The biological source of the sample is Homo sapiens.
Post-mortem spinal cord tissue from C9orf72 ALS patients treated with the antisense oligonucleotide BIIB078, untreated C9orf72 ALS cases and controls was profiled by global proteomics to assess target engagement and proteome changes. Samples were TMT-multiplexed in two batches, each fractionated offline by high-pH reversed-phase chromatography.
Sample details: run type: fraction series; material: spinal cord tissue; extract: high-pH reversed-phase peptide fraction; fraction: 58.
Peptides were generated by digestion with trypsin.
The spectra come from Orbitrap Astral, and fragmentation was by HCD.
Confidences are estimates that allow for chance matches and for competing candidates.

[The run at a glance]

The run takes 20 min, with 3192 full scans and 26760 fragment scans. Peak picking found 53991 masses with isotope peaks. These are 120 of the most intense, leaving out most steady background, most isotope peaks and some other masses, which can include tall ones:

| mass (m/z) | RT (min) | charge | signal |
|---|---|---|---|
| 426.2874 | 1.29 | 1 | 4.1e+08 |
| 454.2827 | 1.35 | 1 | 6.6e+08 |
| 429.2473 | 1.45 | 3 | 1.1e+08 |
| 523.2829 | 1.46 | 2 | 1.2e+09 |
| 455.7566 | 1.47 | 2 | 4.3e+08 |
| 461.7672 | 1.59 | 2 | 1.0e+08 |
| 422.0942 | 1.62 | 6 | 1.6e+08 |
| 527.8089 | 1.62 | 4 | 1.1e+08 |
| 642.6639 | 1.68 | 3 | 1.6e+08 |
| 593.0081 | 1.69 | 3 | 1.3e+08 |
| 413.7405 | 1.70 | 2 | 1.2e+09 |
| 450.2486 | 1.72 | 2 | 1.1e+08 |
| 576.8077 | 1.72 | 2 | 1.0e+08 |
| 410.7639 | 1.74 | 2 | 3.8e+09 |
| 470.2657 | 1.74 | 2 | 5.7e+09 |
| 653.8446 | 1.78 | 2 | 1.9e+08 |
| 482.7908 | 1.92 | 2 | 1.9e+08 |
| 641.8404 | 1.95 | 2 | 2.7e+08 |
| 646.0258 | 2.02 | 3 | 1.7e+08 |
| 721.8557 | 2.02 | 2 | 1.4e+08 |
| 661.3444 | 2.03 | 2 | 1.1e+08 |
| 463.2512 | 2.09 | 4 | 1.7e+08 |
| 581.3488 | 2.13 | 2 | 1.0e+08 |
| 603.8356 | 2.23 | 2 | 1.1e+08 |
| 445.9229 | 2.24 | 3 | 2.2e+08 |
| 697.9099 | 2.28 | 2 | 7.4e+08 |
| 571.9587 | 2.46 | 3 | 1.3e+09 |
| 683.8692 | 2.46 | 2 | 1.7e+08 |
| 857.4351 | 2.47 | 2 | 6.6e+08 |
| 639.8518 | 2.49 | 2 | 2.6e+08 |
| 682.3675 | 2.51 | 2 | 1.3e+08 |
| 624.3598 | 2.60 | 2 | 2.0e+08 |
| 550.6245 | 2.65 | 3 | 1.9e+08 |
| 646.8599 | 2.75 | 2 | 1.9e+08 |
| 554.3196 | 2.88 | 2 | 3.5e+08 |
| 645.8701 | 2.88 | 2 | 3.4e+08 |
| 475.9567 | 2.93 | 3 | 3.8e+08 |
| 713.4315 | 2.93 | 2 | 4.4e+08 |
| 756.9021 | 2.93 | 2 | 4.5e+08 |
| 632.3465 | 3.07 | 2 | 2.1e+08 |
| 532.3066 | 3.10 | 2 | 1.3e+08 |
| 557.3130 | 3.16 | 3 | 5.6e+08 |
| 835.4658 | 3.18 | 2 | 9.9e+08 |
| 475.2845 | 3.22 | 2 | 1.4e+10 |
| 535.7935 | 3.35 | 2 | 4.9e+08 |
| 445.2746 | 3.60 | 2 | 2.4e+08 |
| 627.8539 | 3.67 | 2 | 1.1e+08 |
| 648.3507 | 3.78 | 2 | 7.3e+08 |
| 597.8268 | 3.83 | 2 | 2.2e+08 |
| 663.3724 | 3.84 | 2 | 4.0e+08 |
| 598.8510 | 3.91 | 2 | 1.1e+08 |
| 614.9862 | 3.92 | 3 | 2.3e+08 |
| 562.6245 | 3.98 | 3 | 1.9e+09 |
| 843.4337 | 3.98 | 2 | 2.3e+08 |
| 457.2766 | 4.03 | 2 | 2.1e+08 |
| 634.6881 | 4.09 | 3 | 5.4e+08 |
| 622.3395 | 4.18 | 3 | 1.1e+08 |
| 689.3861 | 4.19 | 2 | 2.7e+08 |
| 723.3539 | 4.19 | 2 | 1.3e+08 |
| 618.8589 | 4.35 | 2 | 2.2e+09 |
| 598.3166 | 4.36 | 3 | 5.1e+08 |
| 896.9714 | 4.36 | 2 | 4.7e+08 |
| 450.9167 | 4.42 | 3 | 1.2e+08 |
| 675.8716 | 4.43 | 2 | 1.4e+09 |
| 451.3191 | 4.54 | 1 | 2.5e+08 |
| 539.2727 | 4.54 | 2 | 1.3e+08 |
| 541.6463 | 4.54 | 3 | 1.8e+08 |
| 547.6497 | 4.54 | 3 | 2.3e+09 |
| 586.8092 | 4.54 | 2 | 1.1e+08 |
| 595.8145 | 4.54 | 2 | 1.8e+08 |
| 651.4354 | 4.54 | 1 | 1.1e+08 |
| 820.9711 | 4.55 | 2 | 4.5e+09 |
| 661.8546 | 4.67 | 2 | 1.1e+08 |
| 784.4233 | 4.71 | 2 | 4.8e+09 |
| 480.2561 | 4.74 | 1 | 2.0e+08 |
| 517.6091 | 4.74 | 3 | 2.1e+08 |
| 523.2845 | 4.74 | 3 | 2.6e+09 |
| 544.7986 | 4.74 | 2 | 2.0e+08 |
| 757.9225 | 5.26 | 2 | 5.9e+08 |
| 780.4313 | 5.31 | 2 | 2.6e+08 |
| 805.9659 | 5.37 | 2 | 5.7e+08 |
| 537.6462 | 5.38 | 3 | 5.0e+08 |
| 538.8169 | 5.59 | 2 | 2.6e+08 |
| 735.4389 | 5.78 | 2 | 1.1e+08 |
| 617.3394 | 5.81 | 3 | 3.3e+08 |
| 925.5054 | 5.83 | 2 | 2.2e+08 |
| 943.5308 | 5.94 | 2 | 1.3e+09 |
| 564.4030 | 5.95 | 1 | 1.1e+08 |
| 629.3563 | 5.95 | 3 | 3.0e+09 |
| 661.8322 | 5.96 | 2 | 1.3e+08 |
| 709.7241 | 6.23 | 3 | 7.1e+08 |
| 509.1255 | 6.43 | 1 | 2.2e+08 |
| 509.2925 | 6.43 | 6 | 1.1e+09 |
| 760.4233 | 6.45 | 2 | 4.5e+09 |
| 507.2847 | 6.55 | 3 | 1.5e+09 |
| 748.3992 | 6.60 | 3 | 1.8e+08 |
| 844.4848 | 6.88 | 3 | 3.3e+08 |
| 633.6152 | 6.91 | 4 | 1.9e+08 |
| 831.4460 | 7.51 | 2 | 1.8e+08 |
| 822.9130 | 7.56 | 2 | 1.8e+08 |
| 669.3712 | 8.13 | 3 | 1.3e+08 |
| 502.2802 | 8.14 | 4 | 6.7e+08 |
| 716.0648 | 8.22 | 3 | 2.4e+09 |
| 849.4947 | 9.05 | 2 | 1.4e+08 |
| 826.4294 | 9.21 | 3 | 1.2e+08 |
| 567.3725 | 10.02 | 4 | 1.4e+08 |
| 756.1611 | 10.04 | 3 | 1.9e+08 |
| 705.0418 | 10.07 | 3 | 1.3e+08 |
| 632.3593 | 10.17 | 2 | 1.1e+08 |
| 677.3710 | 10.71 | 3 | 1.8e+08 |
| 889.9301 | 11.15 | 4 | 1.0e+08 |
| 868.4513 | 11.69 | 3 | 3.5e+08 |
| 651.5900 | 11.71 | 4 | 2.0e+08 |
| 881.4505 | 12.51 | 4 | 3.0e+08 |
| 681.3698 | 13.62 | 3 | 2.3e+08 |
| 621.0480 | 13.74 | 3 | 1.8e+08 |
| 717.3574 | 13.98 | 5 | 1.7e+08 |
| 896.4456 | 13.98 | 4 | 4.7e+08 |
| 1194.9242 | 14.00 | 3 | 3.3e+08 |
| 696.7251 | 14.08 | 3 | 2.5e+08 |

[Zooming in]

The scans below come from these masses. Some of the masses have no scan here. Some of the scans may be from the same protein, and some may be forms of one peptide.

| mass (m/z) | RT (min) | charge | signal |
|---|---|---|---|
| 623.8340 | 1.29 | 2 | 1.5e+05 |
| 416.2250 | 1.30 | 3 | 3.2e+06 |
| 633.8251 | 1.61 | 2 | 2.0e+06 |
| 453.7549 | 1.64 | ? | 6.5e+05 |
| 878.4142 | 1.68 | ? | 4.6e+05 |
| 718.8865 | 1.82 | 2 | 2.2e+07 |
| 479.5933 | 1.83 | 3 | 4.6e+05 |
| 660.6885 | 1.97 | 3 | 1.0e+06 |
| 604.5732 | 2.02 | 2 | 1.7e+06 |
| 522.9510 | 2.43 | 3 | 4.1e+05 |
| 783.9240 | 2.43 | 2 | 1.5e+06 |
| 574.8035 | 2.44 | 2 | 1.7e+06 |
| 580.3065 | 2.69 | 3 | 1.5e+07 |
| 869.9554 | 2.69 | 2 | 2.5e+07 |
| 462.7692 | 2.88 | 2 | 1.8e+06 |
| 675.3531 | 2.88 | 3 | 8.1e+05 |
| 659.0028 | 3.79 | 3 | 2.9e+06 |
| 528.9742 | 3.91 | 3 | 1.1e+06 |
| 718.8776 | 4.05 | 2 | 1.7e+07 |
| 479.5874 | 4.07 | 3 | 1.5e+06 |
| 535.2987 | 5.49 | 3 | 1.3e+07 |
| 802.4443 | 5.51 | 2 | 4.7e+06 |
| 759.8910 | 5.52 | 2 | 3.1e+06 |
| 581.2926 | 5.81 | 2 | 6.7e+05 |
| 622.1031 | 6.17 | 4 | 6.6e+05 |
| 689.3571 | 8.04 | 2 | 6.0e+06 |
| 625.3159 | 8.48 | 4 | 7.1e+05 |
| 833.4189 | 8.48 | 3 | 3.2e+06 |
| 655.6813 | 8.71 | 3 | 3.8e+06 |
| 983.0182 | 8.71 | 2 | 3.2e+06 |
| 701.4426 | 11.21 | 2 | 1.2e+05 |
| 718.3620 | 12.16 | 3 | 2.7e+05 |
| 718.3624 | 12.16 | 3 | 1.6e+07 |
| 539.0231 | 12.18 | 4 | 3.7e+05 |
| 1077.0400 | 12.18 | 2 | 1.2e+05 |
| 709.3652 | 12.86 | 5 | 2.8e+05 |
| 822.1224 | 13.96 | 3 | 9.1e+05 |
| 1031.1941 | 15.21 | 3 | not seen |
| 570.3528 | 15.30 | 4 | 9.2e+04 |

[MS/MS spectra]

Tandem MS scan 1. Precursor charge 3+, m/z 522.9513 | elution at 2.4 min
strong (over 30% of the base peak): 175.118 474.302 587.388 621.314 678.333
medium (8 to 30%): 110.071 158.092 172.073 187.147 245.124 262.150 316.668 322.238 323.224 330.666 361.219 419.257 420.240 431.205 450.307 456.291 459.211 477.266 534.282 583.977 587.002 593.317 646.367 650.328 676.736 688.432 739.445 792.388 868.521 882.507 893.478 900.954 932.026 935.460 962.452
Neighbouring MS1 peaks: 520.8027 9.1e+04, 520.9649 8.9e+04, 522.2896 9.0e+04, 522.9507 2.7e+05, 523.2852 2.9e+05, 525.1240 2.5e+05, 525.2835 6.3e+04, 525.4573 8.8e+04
Matches: {"(+304.21)-DGGSGNSTIIVSR": "99%"}
Source protein: E3 ubiquitin-protein ligase HUWE1 (HUWE1, Q7Z6Z7)
Interpreted peaks: 175.118 y1, 262.150 y2, 361.219 y3, 474.302 y4, 587.388 y5, 688.432 y6, 420.240 b1, 477.266 b2, 534.282 b3, 621.314 b4, 678.333 b5, 158.092 y1-NH3, 245.124 y2-NH3, 456.291 y4-H2O, 962.452 b8-H2O, 593.317 a4

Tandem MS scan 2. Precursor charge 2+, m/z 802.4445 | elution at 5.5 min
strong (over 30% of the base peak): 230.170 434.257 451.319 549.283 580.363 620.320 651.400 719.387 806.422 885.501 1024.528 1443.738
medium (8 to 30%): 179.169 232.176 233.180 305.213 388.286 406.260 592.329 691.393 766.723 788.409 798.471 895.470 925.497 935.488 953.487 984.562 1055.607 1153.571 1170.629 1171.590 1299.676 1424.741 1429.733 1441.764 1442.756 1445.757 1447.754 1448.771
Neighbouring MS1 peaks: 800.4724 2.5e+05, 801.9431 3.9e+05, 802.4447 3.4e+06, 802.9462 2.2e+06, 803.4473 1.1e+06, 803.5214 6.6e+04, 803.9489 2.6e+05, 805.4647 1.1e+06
Matches: {"(+304.21)-EDAVSFAEK(+304.21)": "99%"}
Source protein: NADH dehydrogenase [ubiquinone] iron-sulfur protein 4, mitochondrial (NDUFS4, O43181)
Interpreted peaks: 451.319 y1, 580.363 y2, 651.400 y3, 798.471 y4, 885.501 y5, 984.562 y6, 1055.607 y7, 1170.629 y8, 434.257 b1, 549.283 b2, 620.320 b3, 719.387 b4, 806.422 b5, 953.487 b6, 1024.528 b7, 1153.571 b8, 788.409 b5-H2O, 935.488 b6-H2O, 406.260 a1, 592.329 a3, 691.393 a4, 925.497 a6, 305.213 intact tag

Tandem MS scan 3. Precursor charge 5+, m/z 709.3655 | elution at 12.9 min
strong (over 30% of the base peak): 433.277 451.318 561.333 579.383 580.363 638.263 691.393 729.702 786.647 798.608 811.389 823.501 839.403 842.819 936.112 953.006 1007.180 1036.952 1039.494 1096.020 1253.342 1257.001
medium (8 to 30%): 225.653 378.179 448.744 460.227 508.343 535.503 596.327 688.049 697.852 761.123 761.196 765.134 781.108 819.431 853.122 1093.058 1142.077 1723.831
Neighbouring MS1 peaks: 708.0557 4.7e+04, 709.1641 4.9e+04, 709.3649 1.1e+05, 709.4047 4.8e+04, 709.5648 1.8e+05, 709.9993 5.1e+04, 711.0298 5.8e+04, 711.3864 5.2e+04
Matches: {"(+304.21)-QQQLEQEQ(+0.98)FHAFEEMIRNQELEK(+304.21) at M+1": "15%", "(+304.21)-QQQLEQ(+0.98)EQFHAFEEMIRNQELEK(+304.21) at M+1": "15%", "(+304.21)-QQQ(+0.98)LEQEQFHAFEEMIRNQELEK(+304.21) at M+1": "10%", "(+304.21)-QQQLEQEQFHAFEEMIRNQELEK(+304.21) at M+2": "5%"}
Deamidation and a 13C precursor both add about 1 Da.
Source protein: STAM-binding protein (STAMBP, O95630), if the peptide is right
Interpreted peaks under the best match: 451.318 y1, 580.363 y2, 433.277 b1, 561.333 b2, 1039.494 b14++, 1096.020 b15-H2O++

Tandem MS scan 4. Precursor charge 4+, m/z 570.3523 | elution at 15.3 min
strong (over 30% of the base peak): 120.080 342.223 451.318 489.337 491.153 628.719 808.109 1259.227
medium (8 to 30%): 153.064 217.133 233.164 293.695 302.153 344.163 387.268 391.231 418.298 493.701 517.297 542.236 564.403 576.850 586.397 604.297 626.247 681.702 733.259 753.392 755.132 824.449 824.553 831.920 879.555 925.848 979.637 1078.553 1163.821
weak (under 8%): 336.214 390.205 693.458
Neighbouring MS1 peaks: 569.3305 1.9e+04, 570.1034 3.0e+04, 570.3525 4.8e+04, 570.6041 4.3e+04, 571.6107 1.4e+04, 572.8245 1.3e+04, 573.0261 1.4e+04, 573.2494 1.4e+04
Matches: {"(+304.21)-IAPPPVVSSGPFLFIK(+304.21) at M+1": "90%"}
Source protein: Neuropilin-1 (NRP1, O14786)
Interpreted peaks: 451.318 y1, 564.403 y2, 824.553 y4, 418.298 b1, 489.337 b2, 586.397 b3, 879.555 b6, 693.458 y3-H2O, 391.231 PPPV internal, 120.080 imm(F)

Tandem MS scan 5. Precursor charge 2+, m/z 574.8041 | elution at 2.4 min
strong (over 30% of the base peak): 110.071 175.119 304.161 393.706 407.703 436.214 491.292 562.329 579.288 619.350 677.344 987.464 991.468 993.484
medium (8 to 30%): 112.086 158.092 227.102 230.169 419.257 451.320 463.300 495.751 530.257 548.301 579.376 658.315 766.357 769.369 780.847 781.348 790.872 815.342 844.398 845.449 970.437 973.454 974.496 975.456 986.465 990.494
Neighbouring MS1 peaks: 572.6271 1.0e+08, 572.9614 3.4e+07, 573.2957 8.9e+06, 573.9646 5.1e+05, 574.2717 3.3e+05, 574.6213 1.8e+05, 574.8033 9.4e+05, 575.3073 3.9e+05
Matches: {"(+304.21)-WAGPEER": "98%"}
Source protein: GTPase IMAP family member 1 (GIMAP1, Q8WWP7)
Interpreted peaks: 175.119 y1, 304.161 y2, 530.257 y4, 658.315 y6, 491.292 b1, 562.329 b2, 619.350 b3, 845.449 b5, 974.496 b6, 158.092 y1-NH3, 463.300 a1, 112.086 imm(R-NH3)

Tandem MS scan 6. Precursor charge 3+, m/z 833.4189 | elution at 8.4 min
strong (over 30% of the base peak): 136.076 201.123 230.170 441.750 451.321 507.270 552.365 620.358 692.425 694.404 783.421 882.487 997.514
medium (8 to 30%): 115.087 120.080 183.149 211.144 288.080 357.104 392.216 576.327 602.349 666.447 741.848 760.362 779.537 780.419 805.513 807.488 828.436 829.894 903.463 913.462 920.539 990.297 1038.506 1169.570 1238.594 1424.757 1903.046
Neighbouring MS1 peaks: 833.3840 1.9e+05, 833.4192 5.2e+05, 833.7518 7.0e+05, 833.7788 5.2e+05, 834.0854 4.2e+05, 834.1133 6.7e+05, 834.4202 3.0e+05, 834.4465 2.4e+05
Matches: {"(+304.21)-DSLYVDGDC(+57.02)TMDIRTK(+304.21) at M+1": "90%"}
Source protein: Profilin-2 (PFN2, P35080)
Interpreted peaks: 451.321 y1, 552.365 y2, 507.270 b2, 620.358 b3, 783.421 b4, 882.487 b5, 997.514 b6, 1169.570 b8, 576.327 y7-NH3++, 602.349 b3-H2O, 201.123 SL internal, 288.080 DGD internal, 136.076 imm(Y)

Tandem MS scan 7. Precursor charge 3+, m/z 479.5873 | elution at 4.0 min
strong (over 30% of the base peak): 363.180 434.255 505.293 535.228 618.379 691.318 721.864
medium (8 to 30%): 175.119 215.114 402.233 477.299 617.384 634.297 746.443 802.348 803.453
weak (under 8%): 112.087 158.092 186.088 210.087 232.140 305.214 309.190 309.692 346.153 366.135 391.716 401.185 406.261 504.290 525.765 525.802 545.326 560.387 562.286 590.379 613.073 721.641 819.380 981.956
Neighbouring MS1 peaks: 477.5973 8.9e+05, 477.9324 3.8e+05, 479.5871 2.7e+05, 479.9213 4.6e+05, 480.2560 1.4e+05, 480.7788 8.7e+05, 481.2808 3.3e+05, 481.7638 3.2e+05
Matches: {"(+304.21)-EALQGVGDMGR": "99%"}
Source protein: Serum amyloid A-4 protein (SAA4, P35542)
Interpreted peaks: 175.119 y1, 232.140 y2, 363.180 y3, 535.228 y5, 634.297 y6, 691.318 y7, 819.380 y8, 434.255 b1, 505.293 b2, 618.379 b3, 803.453 b5, 158.092 y1-NH3, 215.114 y2-NH3, 346.153 y3-NH3, 802.348 y8-NH3, 401.185 y8-H2O++, 406.261 a1, 477.299 a2, 590.379 a3, 186.088 QG internal, 112.087 imm(R-NH3), 305.214 intact tag

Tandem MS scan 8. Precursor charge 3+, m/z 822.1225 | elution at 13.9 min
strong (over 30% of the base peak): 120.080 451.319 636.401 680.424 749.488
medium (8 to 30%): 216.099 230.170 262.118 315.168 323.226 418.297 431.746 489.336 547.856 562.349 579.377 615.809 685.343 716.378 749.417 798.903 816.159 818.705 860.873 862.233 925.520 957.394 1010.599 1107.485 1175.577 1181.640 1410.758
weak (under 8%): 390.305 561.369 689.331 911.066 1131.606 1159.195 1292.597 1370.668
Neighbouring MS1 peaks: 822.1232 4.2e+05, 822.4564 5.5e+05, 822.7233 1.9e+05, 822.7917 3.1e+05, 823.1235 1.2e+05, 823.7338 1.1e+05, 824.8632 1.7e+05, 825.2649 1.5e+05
Matches: {"(+304.21)-IAFIFNNLSQSNMTQK(+304.21)": "99%"}
Source protein: CCR4-NOT transcription complex subunit 1 (CNOT1, A5YKK6)
Interpreted peaks: 451.319 y1, 579.377 y2, 680.424 y3, 418.297 b1, 489.336 b2, 636.401 b3, 749.488 b4, 1010.599 b6, 561.369 y2-H2O, 562.349 y2-NH3, 390.305 a1, 216.099 SQ internal, 262.118 FN internal, 315.168 NLS internal, 120.080 imm(F)

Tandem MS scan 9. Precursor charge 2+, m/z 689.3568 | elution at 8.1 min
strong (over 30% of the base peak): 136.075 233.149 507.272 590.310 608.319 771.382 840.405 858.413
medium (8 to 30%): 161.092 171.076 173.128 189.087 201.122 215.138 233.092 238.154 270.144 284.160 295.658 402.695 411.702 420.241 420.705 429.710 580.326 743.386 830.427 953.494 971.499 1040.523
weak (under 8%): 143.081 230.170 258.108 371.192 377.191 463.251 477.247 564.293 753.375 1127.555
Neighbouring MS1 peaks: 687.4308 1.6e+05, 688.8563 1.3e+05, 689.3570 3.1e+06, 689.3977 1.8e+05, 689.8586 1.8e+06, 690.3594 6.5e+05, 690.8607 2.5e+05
Matches: {"(+304.21)-DSTYSLSSTL": "99%"}
Source protein: Immunoglobulin kappa constant (IGKC, P01834) (or a close relative)
Interpreted peaks: 233.149 y2, 420.241 b1, 507.272 b2, 608.319 b3, 771.382 b4, 858.413 b5, 971.499 b6, 215.138 y2-H2O, 590.310 b3-H2O, 753.375 b4-H2O, 840.405 b5-H2O, 953.494 b6-H2O, 1040.523 b7-H2O, 1127.555 b8-H2O, 580.326 a3, 743.386 a4, 161.092 ST-CO internal, 171.076 ST-H2O internal, 173.128 SL-CO internal, 189.087 ST internal, 201.122 SL internal, 136.075 imm(Y)

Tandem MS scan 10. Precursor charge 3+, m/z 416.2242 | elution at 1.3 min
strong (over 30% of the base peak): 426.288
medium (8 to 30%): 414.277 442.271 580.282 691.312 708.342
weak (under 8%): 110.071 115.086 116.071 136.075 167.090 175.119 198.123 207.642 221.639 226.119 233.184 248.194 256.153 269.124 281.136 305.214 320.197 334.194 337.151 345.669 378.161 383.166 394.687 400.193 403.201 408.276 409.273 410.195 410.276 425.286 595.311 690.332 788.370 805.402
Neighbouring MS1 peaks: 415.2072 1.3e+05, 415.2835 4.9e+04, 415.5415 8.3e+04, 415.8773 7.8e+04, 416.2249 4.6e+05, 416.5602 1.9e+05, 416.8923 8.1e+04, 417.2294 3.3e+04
Matches: {"(+304.21)-HPQYNQR": "90%"}
Source protein: Cathepsin G (CTSG, P08311)
Interpreted peaks: 175.119 y1, 580.282 y4, 708.342 y5, 805.402 y6, 403.201 y6++, 442.271 b1, 221.639 b1++, 334.194 b3++, 400.193 y3-NH3, 691.312 y5-NH3, 788.370 y6-NH3, 394.687 y6-NH3++, 414.277 a1, 198.123 PQ-CO internal, 226.119 PQ internal, 110.071 imm(H), 136.075 imm(Y), 305.214 intact tag

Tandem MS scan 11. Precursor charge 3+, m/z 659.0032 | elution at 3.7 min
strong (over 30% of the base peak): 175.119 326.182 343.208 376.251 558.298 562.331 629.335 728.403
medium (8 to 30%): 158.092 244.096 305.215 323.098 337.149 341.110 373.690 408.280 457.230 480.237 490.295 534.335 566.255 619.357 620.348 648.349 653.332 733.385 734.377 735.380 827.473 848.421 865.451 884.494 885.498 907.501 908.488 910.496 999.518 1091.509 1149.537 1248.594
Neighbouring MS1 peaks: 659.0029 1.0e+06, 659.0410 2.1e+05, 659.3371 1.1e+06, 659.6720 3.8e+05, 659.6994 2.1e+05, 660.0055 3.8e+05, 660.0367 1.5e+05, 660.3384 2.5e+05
Matches: {"(+304.21)-AWGN(+0.98)NQDGVVASQPAR": "80%", "(+304.21)-AWGNN(+0.98)QDGVVASQPAR": "15%"}
Same sequence; the site is what is uncertain.
Source protein: Synaptosomal-associated protein 25 (SNAP25, P60880)
Interpreted peaks under the best match: 175.119 y1, 343.208 y3, 558.298 y5, 629.335 y6, 728.403 y7, 827.473 y8, 884.494 y9, 999.518 y10, 376.251 b1, 562.331 b2, 619.357 b3, 734.377 b4, 848.421 b5, 1091.509 b7, 158.092 y1-NH3, 326.182 y3-NH3, 534.335 a2, 653.332 precursor-NH3+++, 305.215 intact tag

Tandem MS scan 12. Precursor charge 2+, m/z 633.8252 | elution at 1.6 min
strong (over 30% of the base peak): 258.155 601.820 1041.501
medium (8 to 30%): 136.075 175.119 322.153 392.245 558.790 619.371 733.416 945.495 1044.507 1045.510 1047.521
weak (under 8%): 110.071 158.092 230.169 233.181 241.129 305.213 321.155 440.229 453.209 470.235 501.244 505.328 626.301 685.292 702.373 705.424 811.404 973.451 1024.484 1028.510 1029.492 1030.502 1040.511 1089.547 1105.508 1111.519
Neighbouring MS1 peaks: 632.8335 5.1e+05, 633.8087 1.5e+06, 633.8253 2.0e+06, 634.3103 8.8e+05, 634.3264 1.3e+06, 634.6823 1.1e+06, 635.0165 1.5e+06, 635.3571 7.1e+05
Matches: {"(+304.21)-SINNPDM(+15.99)R": "99%"}
Source protein: ATP-citrate synthase (ACLY, P53396)
Interpreted peaks: 175.119 y1, 322.153 y2, 392.245 b1, 505.328 b2, 619.371 b3, 733.416 b4, 945.495 b6, 158.092 y1-NH3, 258.155 y2-CH4SO, 470.235 y4-CH4SO, 811.404 y7-CH4SO, 705.424 a4, 601.820 precursor-CH4SO++, 305.213 intact tag

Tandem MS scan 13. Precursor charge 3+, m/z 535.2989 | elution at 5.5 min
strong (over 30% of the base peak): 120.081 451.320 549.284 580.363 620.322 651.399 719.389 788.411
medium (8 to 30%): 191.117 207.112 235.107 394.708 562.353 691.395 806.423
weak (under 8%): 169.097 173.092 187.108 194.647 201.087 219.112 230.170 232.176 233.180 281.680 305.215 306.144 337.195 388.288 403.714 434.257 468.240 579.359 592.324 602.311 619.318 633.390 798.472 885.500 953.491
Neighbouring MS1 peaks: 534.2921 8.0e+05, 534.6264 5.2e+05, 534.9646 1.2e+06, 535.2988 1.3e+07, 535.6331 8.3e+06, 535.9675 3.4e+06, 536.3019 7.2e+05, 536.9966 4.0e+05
The same neutral mass as scan 2, in a different charge state and at about the same time. Shared peaks include scan 2's b4, b5, b6, y1, y2, y3, y4 and y5.
Matches: {"(+304.21)-EDAVSFAEK(+304.21)": "99%"}
Source protein: NADH dehydrogenase [ubiquinone] iron-sulfur protein 4, mitochondrial (NDUFS4, O43181)
Interpreted peaks: 451.320 y1, 580.363 y2, 651.399 y3, 798.472 y4, 885.500 y5, 434.257 b1, 549.284 b2, 620.322 b3, 719.389 b4, 806.423 b5, 953.491 b6, 562.353 y2-H2O, 281.680 y2-H2O++, 633.390 y3-H2O, 602.311 b3-H2O, 788.411 b5-H2O, 592.324 a3, 691.395 a4, 169.097 VS-H2O internal, 173.092 AE-CO internal, 187.108 VS internal, 191.117 FA-CO internal, 201.087 AE internal, 207.112 SF-CO internal, 219.112 FA internal, 235.107 SF internal, 306.144 SFA internal, 120.081 imm(F), 305.215 intact tag

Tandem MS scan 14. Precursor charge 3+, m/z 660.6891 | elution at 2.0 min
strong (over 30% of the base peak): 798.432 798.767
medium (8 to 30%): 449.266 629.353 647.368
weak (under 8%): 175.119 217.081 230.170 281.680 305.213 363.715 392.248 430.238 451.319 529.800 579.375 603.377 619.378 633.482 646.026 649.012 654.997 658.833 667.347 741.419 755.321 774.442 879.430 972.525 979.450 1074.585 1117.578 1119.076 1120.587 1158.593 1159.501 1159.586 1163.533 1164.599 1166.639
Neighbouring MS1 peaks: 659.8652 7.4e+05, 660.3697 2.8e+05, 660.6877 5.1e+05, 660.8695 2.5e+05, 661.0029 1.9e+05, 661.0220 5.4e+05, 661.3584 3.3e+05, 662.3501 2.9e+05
Matches: {"(+304.21)-SGPTPPTSENEQK(+304.21)": "99%"}
Source protein: FYN-binding protein 1 (FYB1, O15117)
Interpreted peaks: 451.319 y1, 579.375 y2, 667.347 y9++, 392.248 b1, 449.266 b2, 647.368 b4, 1158.593 b9, 281.680 y2-NH3++, 658.833 y9-NH3++, 629.353 b4-H2O, 305.213 intact tag, 1159.586 b9 isotope

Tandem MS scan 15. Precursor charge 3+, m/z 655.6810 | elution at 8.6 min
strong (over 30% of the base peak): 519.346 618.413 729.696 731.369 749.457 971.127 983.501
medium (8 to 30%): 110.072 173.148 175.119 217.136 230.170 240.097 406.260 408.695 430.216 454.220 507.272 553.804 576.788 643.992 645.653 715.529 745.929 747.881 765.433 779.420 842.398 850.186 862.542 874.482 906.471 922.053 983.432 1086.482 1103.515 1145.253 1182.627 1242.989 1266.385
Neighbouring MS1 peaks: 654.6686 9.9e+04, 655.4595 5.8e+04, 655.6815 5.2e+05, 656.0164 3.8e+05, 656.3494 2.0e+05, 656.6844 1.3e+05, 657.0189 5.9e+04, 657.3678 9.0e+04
Matches: {"(+304.21)-TLVMLDEQGEQLER": "99%"}
Source protein: Synaptosomal-associated protein 25 (SNAP25, P60880)
Interpreted peaks: 175.119 y1, 731.369 y6, 430.216 y7++, 1103.515 y9, 406.260 b1, 519.346 b2, 618.413 b3, 749.457 b4, 862.542 b5, 842.398 y7-NH3, 1086.482 y9-NH3

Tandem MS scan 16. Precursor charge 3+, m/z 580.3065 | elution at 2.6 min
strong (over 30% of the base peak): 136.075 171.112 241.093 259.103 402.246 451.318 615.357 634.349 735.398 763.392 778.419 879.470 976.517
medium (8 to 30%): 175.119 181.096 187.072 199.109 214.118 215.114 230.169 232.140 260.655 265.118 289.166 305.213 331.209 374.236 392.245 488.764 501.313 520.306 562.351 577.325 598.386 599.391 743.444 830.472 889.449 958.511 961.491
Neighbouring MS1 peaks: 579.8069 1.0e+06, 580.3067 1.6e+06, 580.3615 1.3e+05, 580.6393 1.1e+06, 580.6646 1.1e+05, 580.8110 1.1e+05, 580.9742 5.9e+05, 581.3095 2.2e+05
Matches: {"(+304.21)-SQGGEPTYNVAVGR": "99%"}
Source protein: Profilin-2 (PFN2, P35080)
Interpreted peaks: 175.119 y1, 232.140 y2, 331.209 y3, 402.246 y4, 501.313 y5, 615.357 y6, 778.419 y7, 879.470 y8, 976.517 y9, 488.764 y9++, 392.245 b1, 520.306 b2, 577.325 b3, 634.349 b4, 763.392 b5, 961.491 b7, 215.114 y2-NH3, 958.511 y9-H2O, 735.398 a5, 171.112 VA internal, 181.096 PT-H2O internal, 187.072 GE internal, 199.109 PT internal, 214.118 NV internal, 265.118 TY internal, 136.075 imm(Y), 305.213 intact tag

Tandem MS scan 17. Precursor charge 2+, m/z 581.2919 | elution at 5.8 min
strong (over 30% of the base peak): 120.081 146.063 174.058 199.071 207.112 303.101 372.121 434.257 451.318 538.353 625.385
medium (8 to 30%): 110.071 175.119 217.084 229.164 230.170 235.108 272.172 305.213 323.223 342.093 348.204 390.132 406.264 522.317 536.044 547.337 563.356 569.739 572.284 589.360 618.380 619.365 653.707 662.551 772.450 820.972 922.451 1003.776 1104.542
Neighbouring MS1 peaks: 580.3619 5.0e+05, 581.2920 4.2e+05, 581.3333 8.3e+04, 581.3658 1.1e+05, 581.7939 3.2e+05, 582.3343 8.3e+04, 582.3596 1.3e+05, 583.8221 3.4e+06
Matches: {"(+42.01)-MESFSSK(+304.21)": "90%"}
Source protein: Tumor necrosis factor alpha-induced protein 8-like protein 2 (TNFAIP8L2, Q6P589)
Interpreted peaks: 451.318 y1, 538.353 y2, 625.385 y3, 772.450 y4, 174.058 b1, 303.101 b2, 390.132 b3, 372.121 b3-H2O, 146.063 a1, 572.284 precursor-H2O++, 207.112 SF-CO internal, 235.108 SF internal, 120.081 imm(F), 305.213 intact tag

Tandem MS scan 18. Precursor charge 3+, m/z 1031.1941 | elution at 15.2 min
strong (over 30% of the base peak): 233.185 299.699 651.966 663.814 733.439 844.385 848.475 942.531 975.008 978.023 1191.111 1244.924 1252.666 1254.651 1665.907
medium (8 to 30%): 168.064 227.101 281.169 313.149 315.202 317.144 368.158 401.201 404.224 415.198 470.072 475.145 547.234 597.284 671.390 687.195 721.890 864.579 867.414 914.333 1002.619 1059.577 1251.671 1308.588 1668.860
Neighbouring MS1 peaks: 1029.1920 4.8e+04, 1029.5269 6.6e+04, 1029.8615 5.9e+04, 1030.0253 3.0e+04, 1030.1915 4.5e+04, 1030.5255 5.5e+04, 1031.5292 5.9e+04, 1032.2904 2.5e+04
Matches: {"(+304.21)-SVLEDM(+15.99)EDSVLAVMPPDIAAEAQALR at M+1": "60%"}
Source protein: E3 ubiquitin-protein ligase HUWE1 (HUWE1, Q7Z6Z7), if the peptide is right
Interpreted peaks: 942.531 y9, 1251.671 y12, 1665.907 y16, 733.439 b4, 848.475 b5, 975.008 y19-H2O++, 1308.588 b9-H2O, 597.284 PDIAAE internal, 1252.666 y12 isotope

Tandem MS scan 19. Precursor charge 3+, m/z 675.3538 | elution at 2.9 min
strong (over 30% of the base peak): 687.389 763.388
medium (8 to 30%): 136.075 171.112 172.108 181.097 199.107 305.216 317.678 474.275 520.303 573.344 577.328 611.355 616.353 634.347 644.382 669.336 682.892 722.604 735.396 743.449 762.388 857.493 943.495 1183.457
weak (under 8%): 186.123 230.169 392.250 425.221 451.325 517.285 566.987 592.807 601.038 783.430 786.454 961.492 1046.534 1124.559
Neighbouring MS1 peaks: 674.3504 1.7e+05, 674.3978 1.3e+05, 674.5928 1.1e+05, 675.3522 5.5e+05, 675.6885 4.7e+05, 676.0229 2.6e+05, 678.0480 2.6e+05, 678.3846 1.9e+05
Against scan 16, this peptide measures about 285.14 Da heavier. The peaks in common include scan 16's b1, b2, b3, b4, b5 and b7. Shifted by that mass: that scan's y2 to 517.285 (y5 here), y3 to 616.353 (y6 here), y4 to 687.389 (y7 here), y5 to 786.454 (y8 here).
Matches: {"(+304.21)-SQGGEPTYNVAVGR(+0.98)AGR": "90%"}
Source protein: Profilin-2 (PFN2, P35080)
Interpreted peaks: 517.285 y5, 616.353 y6, 687.389 y7, 786.454 y8, 392.250 b1, 520.303 b2, 577.328 b3, 634.347 b4, 763.388 b5, 961.492 b7, 1124.559 b8, 1046.534 y10-NH3, 943.495 b7-H2O, 735.396 a5, 171.112 VA internal, 181.097 PT-H2O internal, 199.107 PT internal, 136.075 imm(Y), 305.216 intact tag

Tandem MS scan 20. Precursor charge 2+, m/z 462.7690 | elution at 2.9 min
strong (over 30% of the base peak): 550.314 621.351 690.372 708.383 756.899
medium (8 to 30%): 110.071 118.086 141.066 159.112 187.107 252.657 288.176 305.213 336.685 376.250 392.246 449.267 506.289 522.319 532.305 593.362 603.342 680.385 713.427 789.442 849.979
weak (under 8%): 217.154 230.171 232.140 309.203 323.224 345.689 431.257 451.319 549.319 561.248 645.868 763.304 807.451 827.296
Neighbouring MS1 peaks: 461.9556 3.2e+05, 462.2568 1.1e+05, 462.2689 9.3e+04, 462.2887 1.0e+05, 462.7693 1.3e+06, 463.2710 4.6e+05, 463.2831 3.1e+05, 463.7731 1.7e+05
Matches: {"(+304.21)-SGTASVV": "99%"}
Source protein: Immunoglobulin kappa constant (IGKC, P01834) (or a close relative)
Interpreted peaks: 118.086 y1, 217.154 y2, 392.246 b1, 449.267 b2, 550.314 b3, 621.351 b4, 708.383 b5, 807.451 b6, 431.257 b2-H2O, 532.305 b3-H2O, 603.342 b4-H2O, 690.372 b5-H2O, 789.442 b6-H2O, 522.319 a3, 680.385 a5, 159.112 SV-CO internal, 187.107 SV internal, 305.213 intact tag

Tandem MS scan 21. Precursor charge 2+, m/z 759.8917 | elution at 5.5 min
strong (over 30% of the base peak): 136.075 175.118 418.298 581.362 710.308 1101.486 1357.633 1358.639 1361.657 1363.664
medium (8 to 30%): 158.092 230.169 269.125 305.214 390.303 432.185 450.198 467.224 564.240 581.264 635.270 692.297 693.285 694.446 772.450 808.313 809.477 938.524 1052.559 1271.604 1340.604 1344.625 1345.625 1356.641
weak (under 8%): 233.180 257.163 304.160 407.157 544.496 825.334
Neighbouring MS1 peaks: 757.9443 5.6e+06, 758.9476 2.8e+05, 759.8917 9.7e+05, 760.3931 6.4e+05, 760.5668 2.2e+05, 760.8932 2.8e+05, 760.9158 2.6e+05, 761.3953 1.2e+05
Matches: {"(+304.21)-IYLDENYER": "99%"}
Source protein: Integral membrane protein 2C (ITM2C, Q9NQX7)
Interpreted peaks: 175.118 y1, 304.160 y2, 467.224 y3, 581.264 y4, 710.308 y5, 825.334 y6, 1101.486 y8, 418.298 b1, 581.362 b2, 694.446 b3, 809.477 b4, 938.524 b5, 1052.559 b6, 158.092 y1-NH3, 450.198 y3-NH3, 564.240 y4-NH3, 692.297 y5-H2O, 693.285 y5-NH3, 808.313 y6-NH3, 390.303 a1, 407.157 ENY internal, 136.075 imm(Y), 305.214 intact tag

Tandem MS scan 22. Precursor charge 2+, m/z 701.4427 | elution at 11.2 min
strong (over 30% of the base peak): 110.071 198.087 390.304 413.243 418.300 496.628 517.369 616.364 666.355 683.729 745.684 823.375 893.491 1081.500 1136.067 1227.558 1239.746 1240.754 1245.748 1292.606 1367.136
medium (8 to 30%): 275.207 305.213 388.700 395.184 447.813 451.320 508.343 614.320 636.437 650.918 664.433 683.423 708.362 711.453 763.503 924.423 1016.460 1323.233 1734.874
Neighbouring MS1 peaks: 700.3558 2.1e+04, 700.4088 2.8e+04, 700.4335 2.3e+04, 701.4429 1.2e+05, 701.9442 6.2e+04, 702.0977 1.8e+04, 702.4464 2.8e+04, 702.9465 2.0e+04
Matches: {"(+304.21)-LVFVMGK(+304.21)": "98%"}
Source protein: Profilin-2 (PFN2, P35080)
Interpreted peaks: 451.320 y1, 508.343 y2, 418.300 b1, 517.369 b2, 664.433 b3, 763.503 b4, 390.304 a1, 636.437 a3, 305.213 intact tag

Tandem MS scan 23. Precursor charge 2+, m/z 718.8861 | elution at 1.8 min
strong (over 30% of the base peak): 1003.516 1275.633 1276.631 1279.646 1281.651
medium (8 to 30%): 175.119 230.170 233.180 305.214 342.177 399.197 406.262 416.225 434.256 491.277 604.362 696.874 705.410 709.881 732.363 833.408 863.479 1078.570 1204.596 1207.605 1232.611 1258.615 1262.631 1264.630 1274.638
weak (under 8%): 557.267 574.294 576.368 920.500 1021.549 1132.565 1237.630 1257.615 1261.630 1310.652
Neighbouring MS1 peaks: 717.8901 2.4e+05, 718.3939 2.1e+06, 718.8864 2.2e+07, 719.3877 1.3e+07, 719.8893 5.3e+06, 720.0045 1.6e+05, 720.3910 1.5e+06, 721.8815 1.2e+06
Matches: {"(+304.21)-EGLTGTGTGPSR": "99%"}
Source protein: DnaJ homolog subfamily B member 2 (DNAJB2, P25686)
Interpreted peaks: 175.119 y1, 416.225 y4, 574.294 y6, 732.363 y8, 833.408 y9, 1003.516 y11, 434.256 b1, 491.277 b2, 604.362 b3, 705.410 b4, 863.479 b6, 920.500 b7, 1021.549 b8, 1078.570 b9, 342.177 y3-NH3, 399.197 y4-NH3, 557.267 y6-NH3, 406.262 a1, 576.368 a3, 709.881 precursor-H2O++, 305.214 intact tag

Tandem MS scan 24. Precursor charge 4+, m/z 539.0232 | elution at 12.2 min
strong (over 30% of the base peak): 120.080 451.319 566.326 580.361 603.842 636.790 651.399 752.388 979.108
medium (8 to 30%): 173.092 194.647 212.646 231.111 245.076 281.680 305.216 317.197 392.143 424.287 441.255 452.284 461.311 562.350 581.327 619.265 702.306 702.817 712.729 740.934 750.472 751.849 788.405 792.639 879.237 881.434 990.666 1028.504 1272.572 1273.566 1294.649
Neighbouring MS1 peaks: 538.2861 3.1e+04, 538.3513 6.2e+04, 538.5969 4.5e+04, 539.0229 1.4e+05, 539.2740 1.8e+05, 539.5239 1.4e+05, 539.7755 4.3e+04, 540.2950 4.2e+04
Matches: {"(+304.21)-FNADEFEDMVAEK(+304.21)": "99%"}
Source protein: Large ribosomal subunit protein uL16 (RPL10, P27635)
Interpreted peaks: 451.319 y1, 580.361 y2, 651.399 y3, 750.472 y4, 441.255 y5++, 452.284 b1, 566.326 b2, 752.388 b4, 881.434 b5, 1028.504 b6, 1272.572 b8, 562.350 y2-H2O, 281.680 y2-H2O++, 317.197 y3-H2O++, 424.287 a1, 245.076 DE internal, 392.143 DEF internal, 120.080 imm(F), 305.216 intact tag, 1273.566 b8 isotope

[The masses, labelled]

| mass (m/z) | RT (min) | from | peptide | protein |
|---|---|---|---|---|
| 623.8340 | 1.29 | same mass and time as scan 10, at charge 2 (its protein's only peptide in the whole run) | (+304.21)-HPQYNQR | CTSG (rests on one peptide) |
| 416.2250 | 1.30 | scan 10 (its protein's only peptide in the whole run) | (+304.21)-HPQYNQR | CTSG (rests on one peptide) |
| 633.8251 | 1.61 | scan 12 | (+304.21)-SINNPDM(+15.99)R | ACLY |
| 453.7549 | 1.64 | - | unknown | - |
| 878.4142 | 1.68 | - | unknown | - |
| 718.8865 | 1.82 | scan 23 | (+304.21)-EGLTGTGTGPSR | DNAJB2 |
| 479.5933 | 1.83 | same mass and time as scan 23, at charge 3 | (+304.21)-EGLTGTGTGPSR | DNAJB2 |
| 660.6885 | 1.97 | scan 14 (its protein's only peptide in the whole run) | (+304.21)-SGPTPPTSENEQK(+304.21) | FYB1 (rests on one peptide) |
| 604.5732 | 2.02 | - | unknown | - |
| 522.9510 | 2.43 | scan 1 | (+304.21)-DGGSGNSTIIVSR | HUWE1 |
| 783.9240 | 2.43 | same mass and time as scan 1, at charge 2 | (+304.21)-DGGSGNSTIIVSR | HUWE1 |
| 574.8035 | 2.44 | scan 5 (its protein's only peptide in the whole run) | (+304.21)-WAGPEER | GIMAP1 (rests on one peptide) |
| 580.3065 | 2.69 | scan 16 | (+304.21)-SQGGEPTYNVAVGR | PFN2 |
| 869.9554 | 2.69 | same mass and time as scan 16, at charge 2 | (+304.21)-SQGGEPTYNVAVGR | PFN2 |
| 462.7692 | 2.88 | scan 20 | (+304.21)-SGTASVV | IGKC (or a close relative) |
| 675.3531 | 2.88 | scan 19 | (+304.21)-SQGGEPTYNVAVGR(+0.98)AGR | PFN2 |
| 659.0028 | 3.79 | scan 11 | (+304.21)-AWGN(+0.98)NQDGVVASQPAR (site uncertain) | SNAP25 |
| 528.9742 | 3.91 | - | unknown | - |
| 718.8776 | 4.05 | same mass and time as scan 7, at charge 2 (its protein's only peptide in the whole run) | (+304.21)-EALQGVGDMGR | SAA4 (rests on one peptide) |
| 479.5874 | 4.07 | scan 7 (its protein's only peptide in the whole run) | (+304.21)-EALQGVGDMGR | SAA4 (rests on one peptide) |
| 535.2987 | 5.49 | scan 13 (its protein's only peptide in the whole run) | (+304.21)-EDAVSFAEK(+304.21) | NDUFS4 (rests on one peptide) |
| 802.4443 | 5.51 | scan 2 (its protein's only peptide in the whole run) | (+304.21)-EDAVSFAEK(+304.21) | NDUFS4 (rests on one peptide) |
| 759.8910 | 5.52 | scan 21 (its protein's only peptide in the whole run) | (+304.21)-IYLDENYER | ITM2C (rests on one peptide) |
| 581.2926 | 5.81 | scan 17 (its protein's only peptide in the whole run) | (+42.01)-MESFSSK(+304.21) | TNFAIP8L2 (rests on one peptide) |
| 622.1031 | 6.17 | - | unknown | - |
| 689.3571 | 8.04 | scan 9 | (+304.21)-DSTYSLSSTL | IGKC (or a close relative) |
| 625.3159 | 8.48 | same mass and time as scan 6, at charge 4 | (+304.21)-DSLYVDGDC(+57.02)TMDIRTK(+304.21) at M+1 | PFN2 |
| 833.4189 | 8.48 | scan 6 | (+304.21)-DSLYVDGDC(+57.02)TMDIRTK(+304.21) at M+1 | PFN2 |
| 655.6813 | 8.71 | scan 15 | (+304.21)-TLVMLDEQGEQLER | SNAP25 |
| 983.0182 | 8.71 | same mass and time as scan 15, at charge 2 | (+304.21)-TLVMLDEQGEQLER | SNAP25 |
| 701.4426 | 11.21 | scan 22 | (+304.21)-LVFVMGK(+304.21) | PFN2 |
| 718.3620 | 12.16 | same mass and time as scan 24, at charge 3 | (+304.21)-FNADEFEDMVAEK(+304.21) | RPL10 |
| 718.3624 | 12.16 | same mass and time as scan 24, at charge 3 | (+304.21)-FNADEFEDMVAEK(+304.21) | RPL10 |
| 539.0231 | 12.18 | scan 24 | (+304.21)-FNADEFEDMVAEK(+304.21) | RPL10 |
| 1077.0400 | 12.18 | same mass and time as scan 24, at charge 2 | (+304.21)-FNADEFEDMVAEK(+304.21) | RPL10 |
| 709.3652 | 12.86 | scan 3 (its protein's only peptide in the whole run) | (+304.21)-QQQLEQEQ(+0.98)FHAFEEMIRNQELEK(+304.21) at M+1 (only a guess) | STAMBP, if the peptide is right (rests on one peptide) |
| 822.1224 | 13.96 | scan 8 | (+304.21)-IAFIFNNLSQSNMTQK(+304.21) | CNOT1 |
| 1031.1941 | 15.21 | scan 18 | (+304.21)-SVLEDM(+15.99)EDSVLAVMPPDIAAEAQALR at M+1 (uncertain) | HUWE1, if the peptide is right |
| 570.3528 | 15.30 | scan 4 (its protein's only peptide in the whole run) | (+304.21)-IAPPPVVSSGPFLFIK(+304.21) at M+1 | NRP1 (rests on one peptide) |

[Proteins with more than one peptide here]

- Scans 6, 16, 19 and 22: 4 peptides of Profilin-2 (PFN2, P35080). These scans cover residues 76-108 and 110-116 of its 140 residues.
- Scans 9 and 20: 2 peptides of Immunoglobulin kappa constant (IGKC, P01834). These scans cover residues 20-26 and 63-72 of its 107 residues. Each could also come from a close relative.
- Scans 11 and 15: 2 peptides of Synaptosomal-associated protein 25 (SNAP25, P60880). These scans cover residues 46-59 and 104-119 of its 206 residues.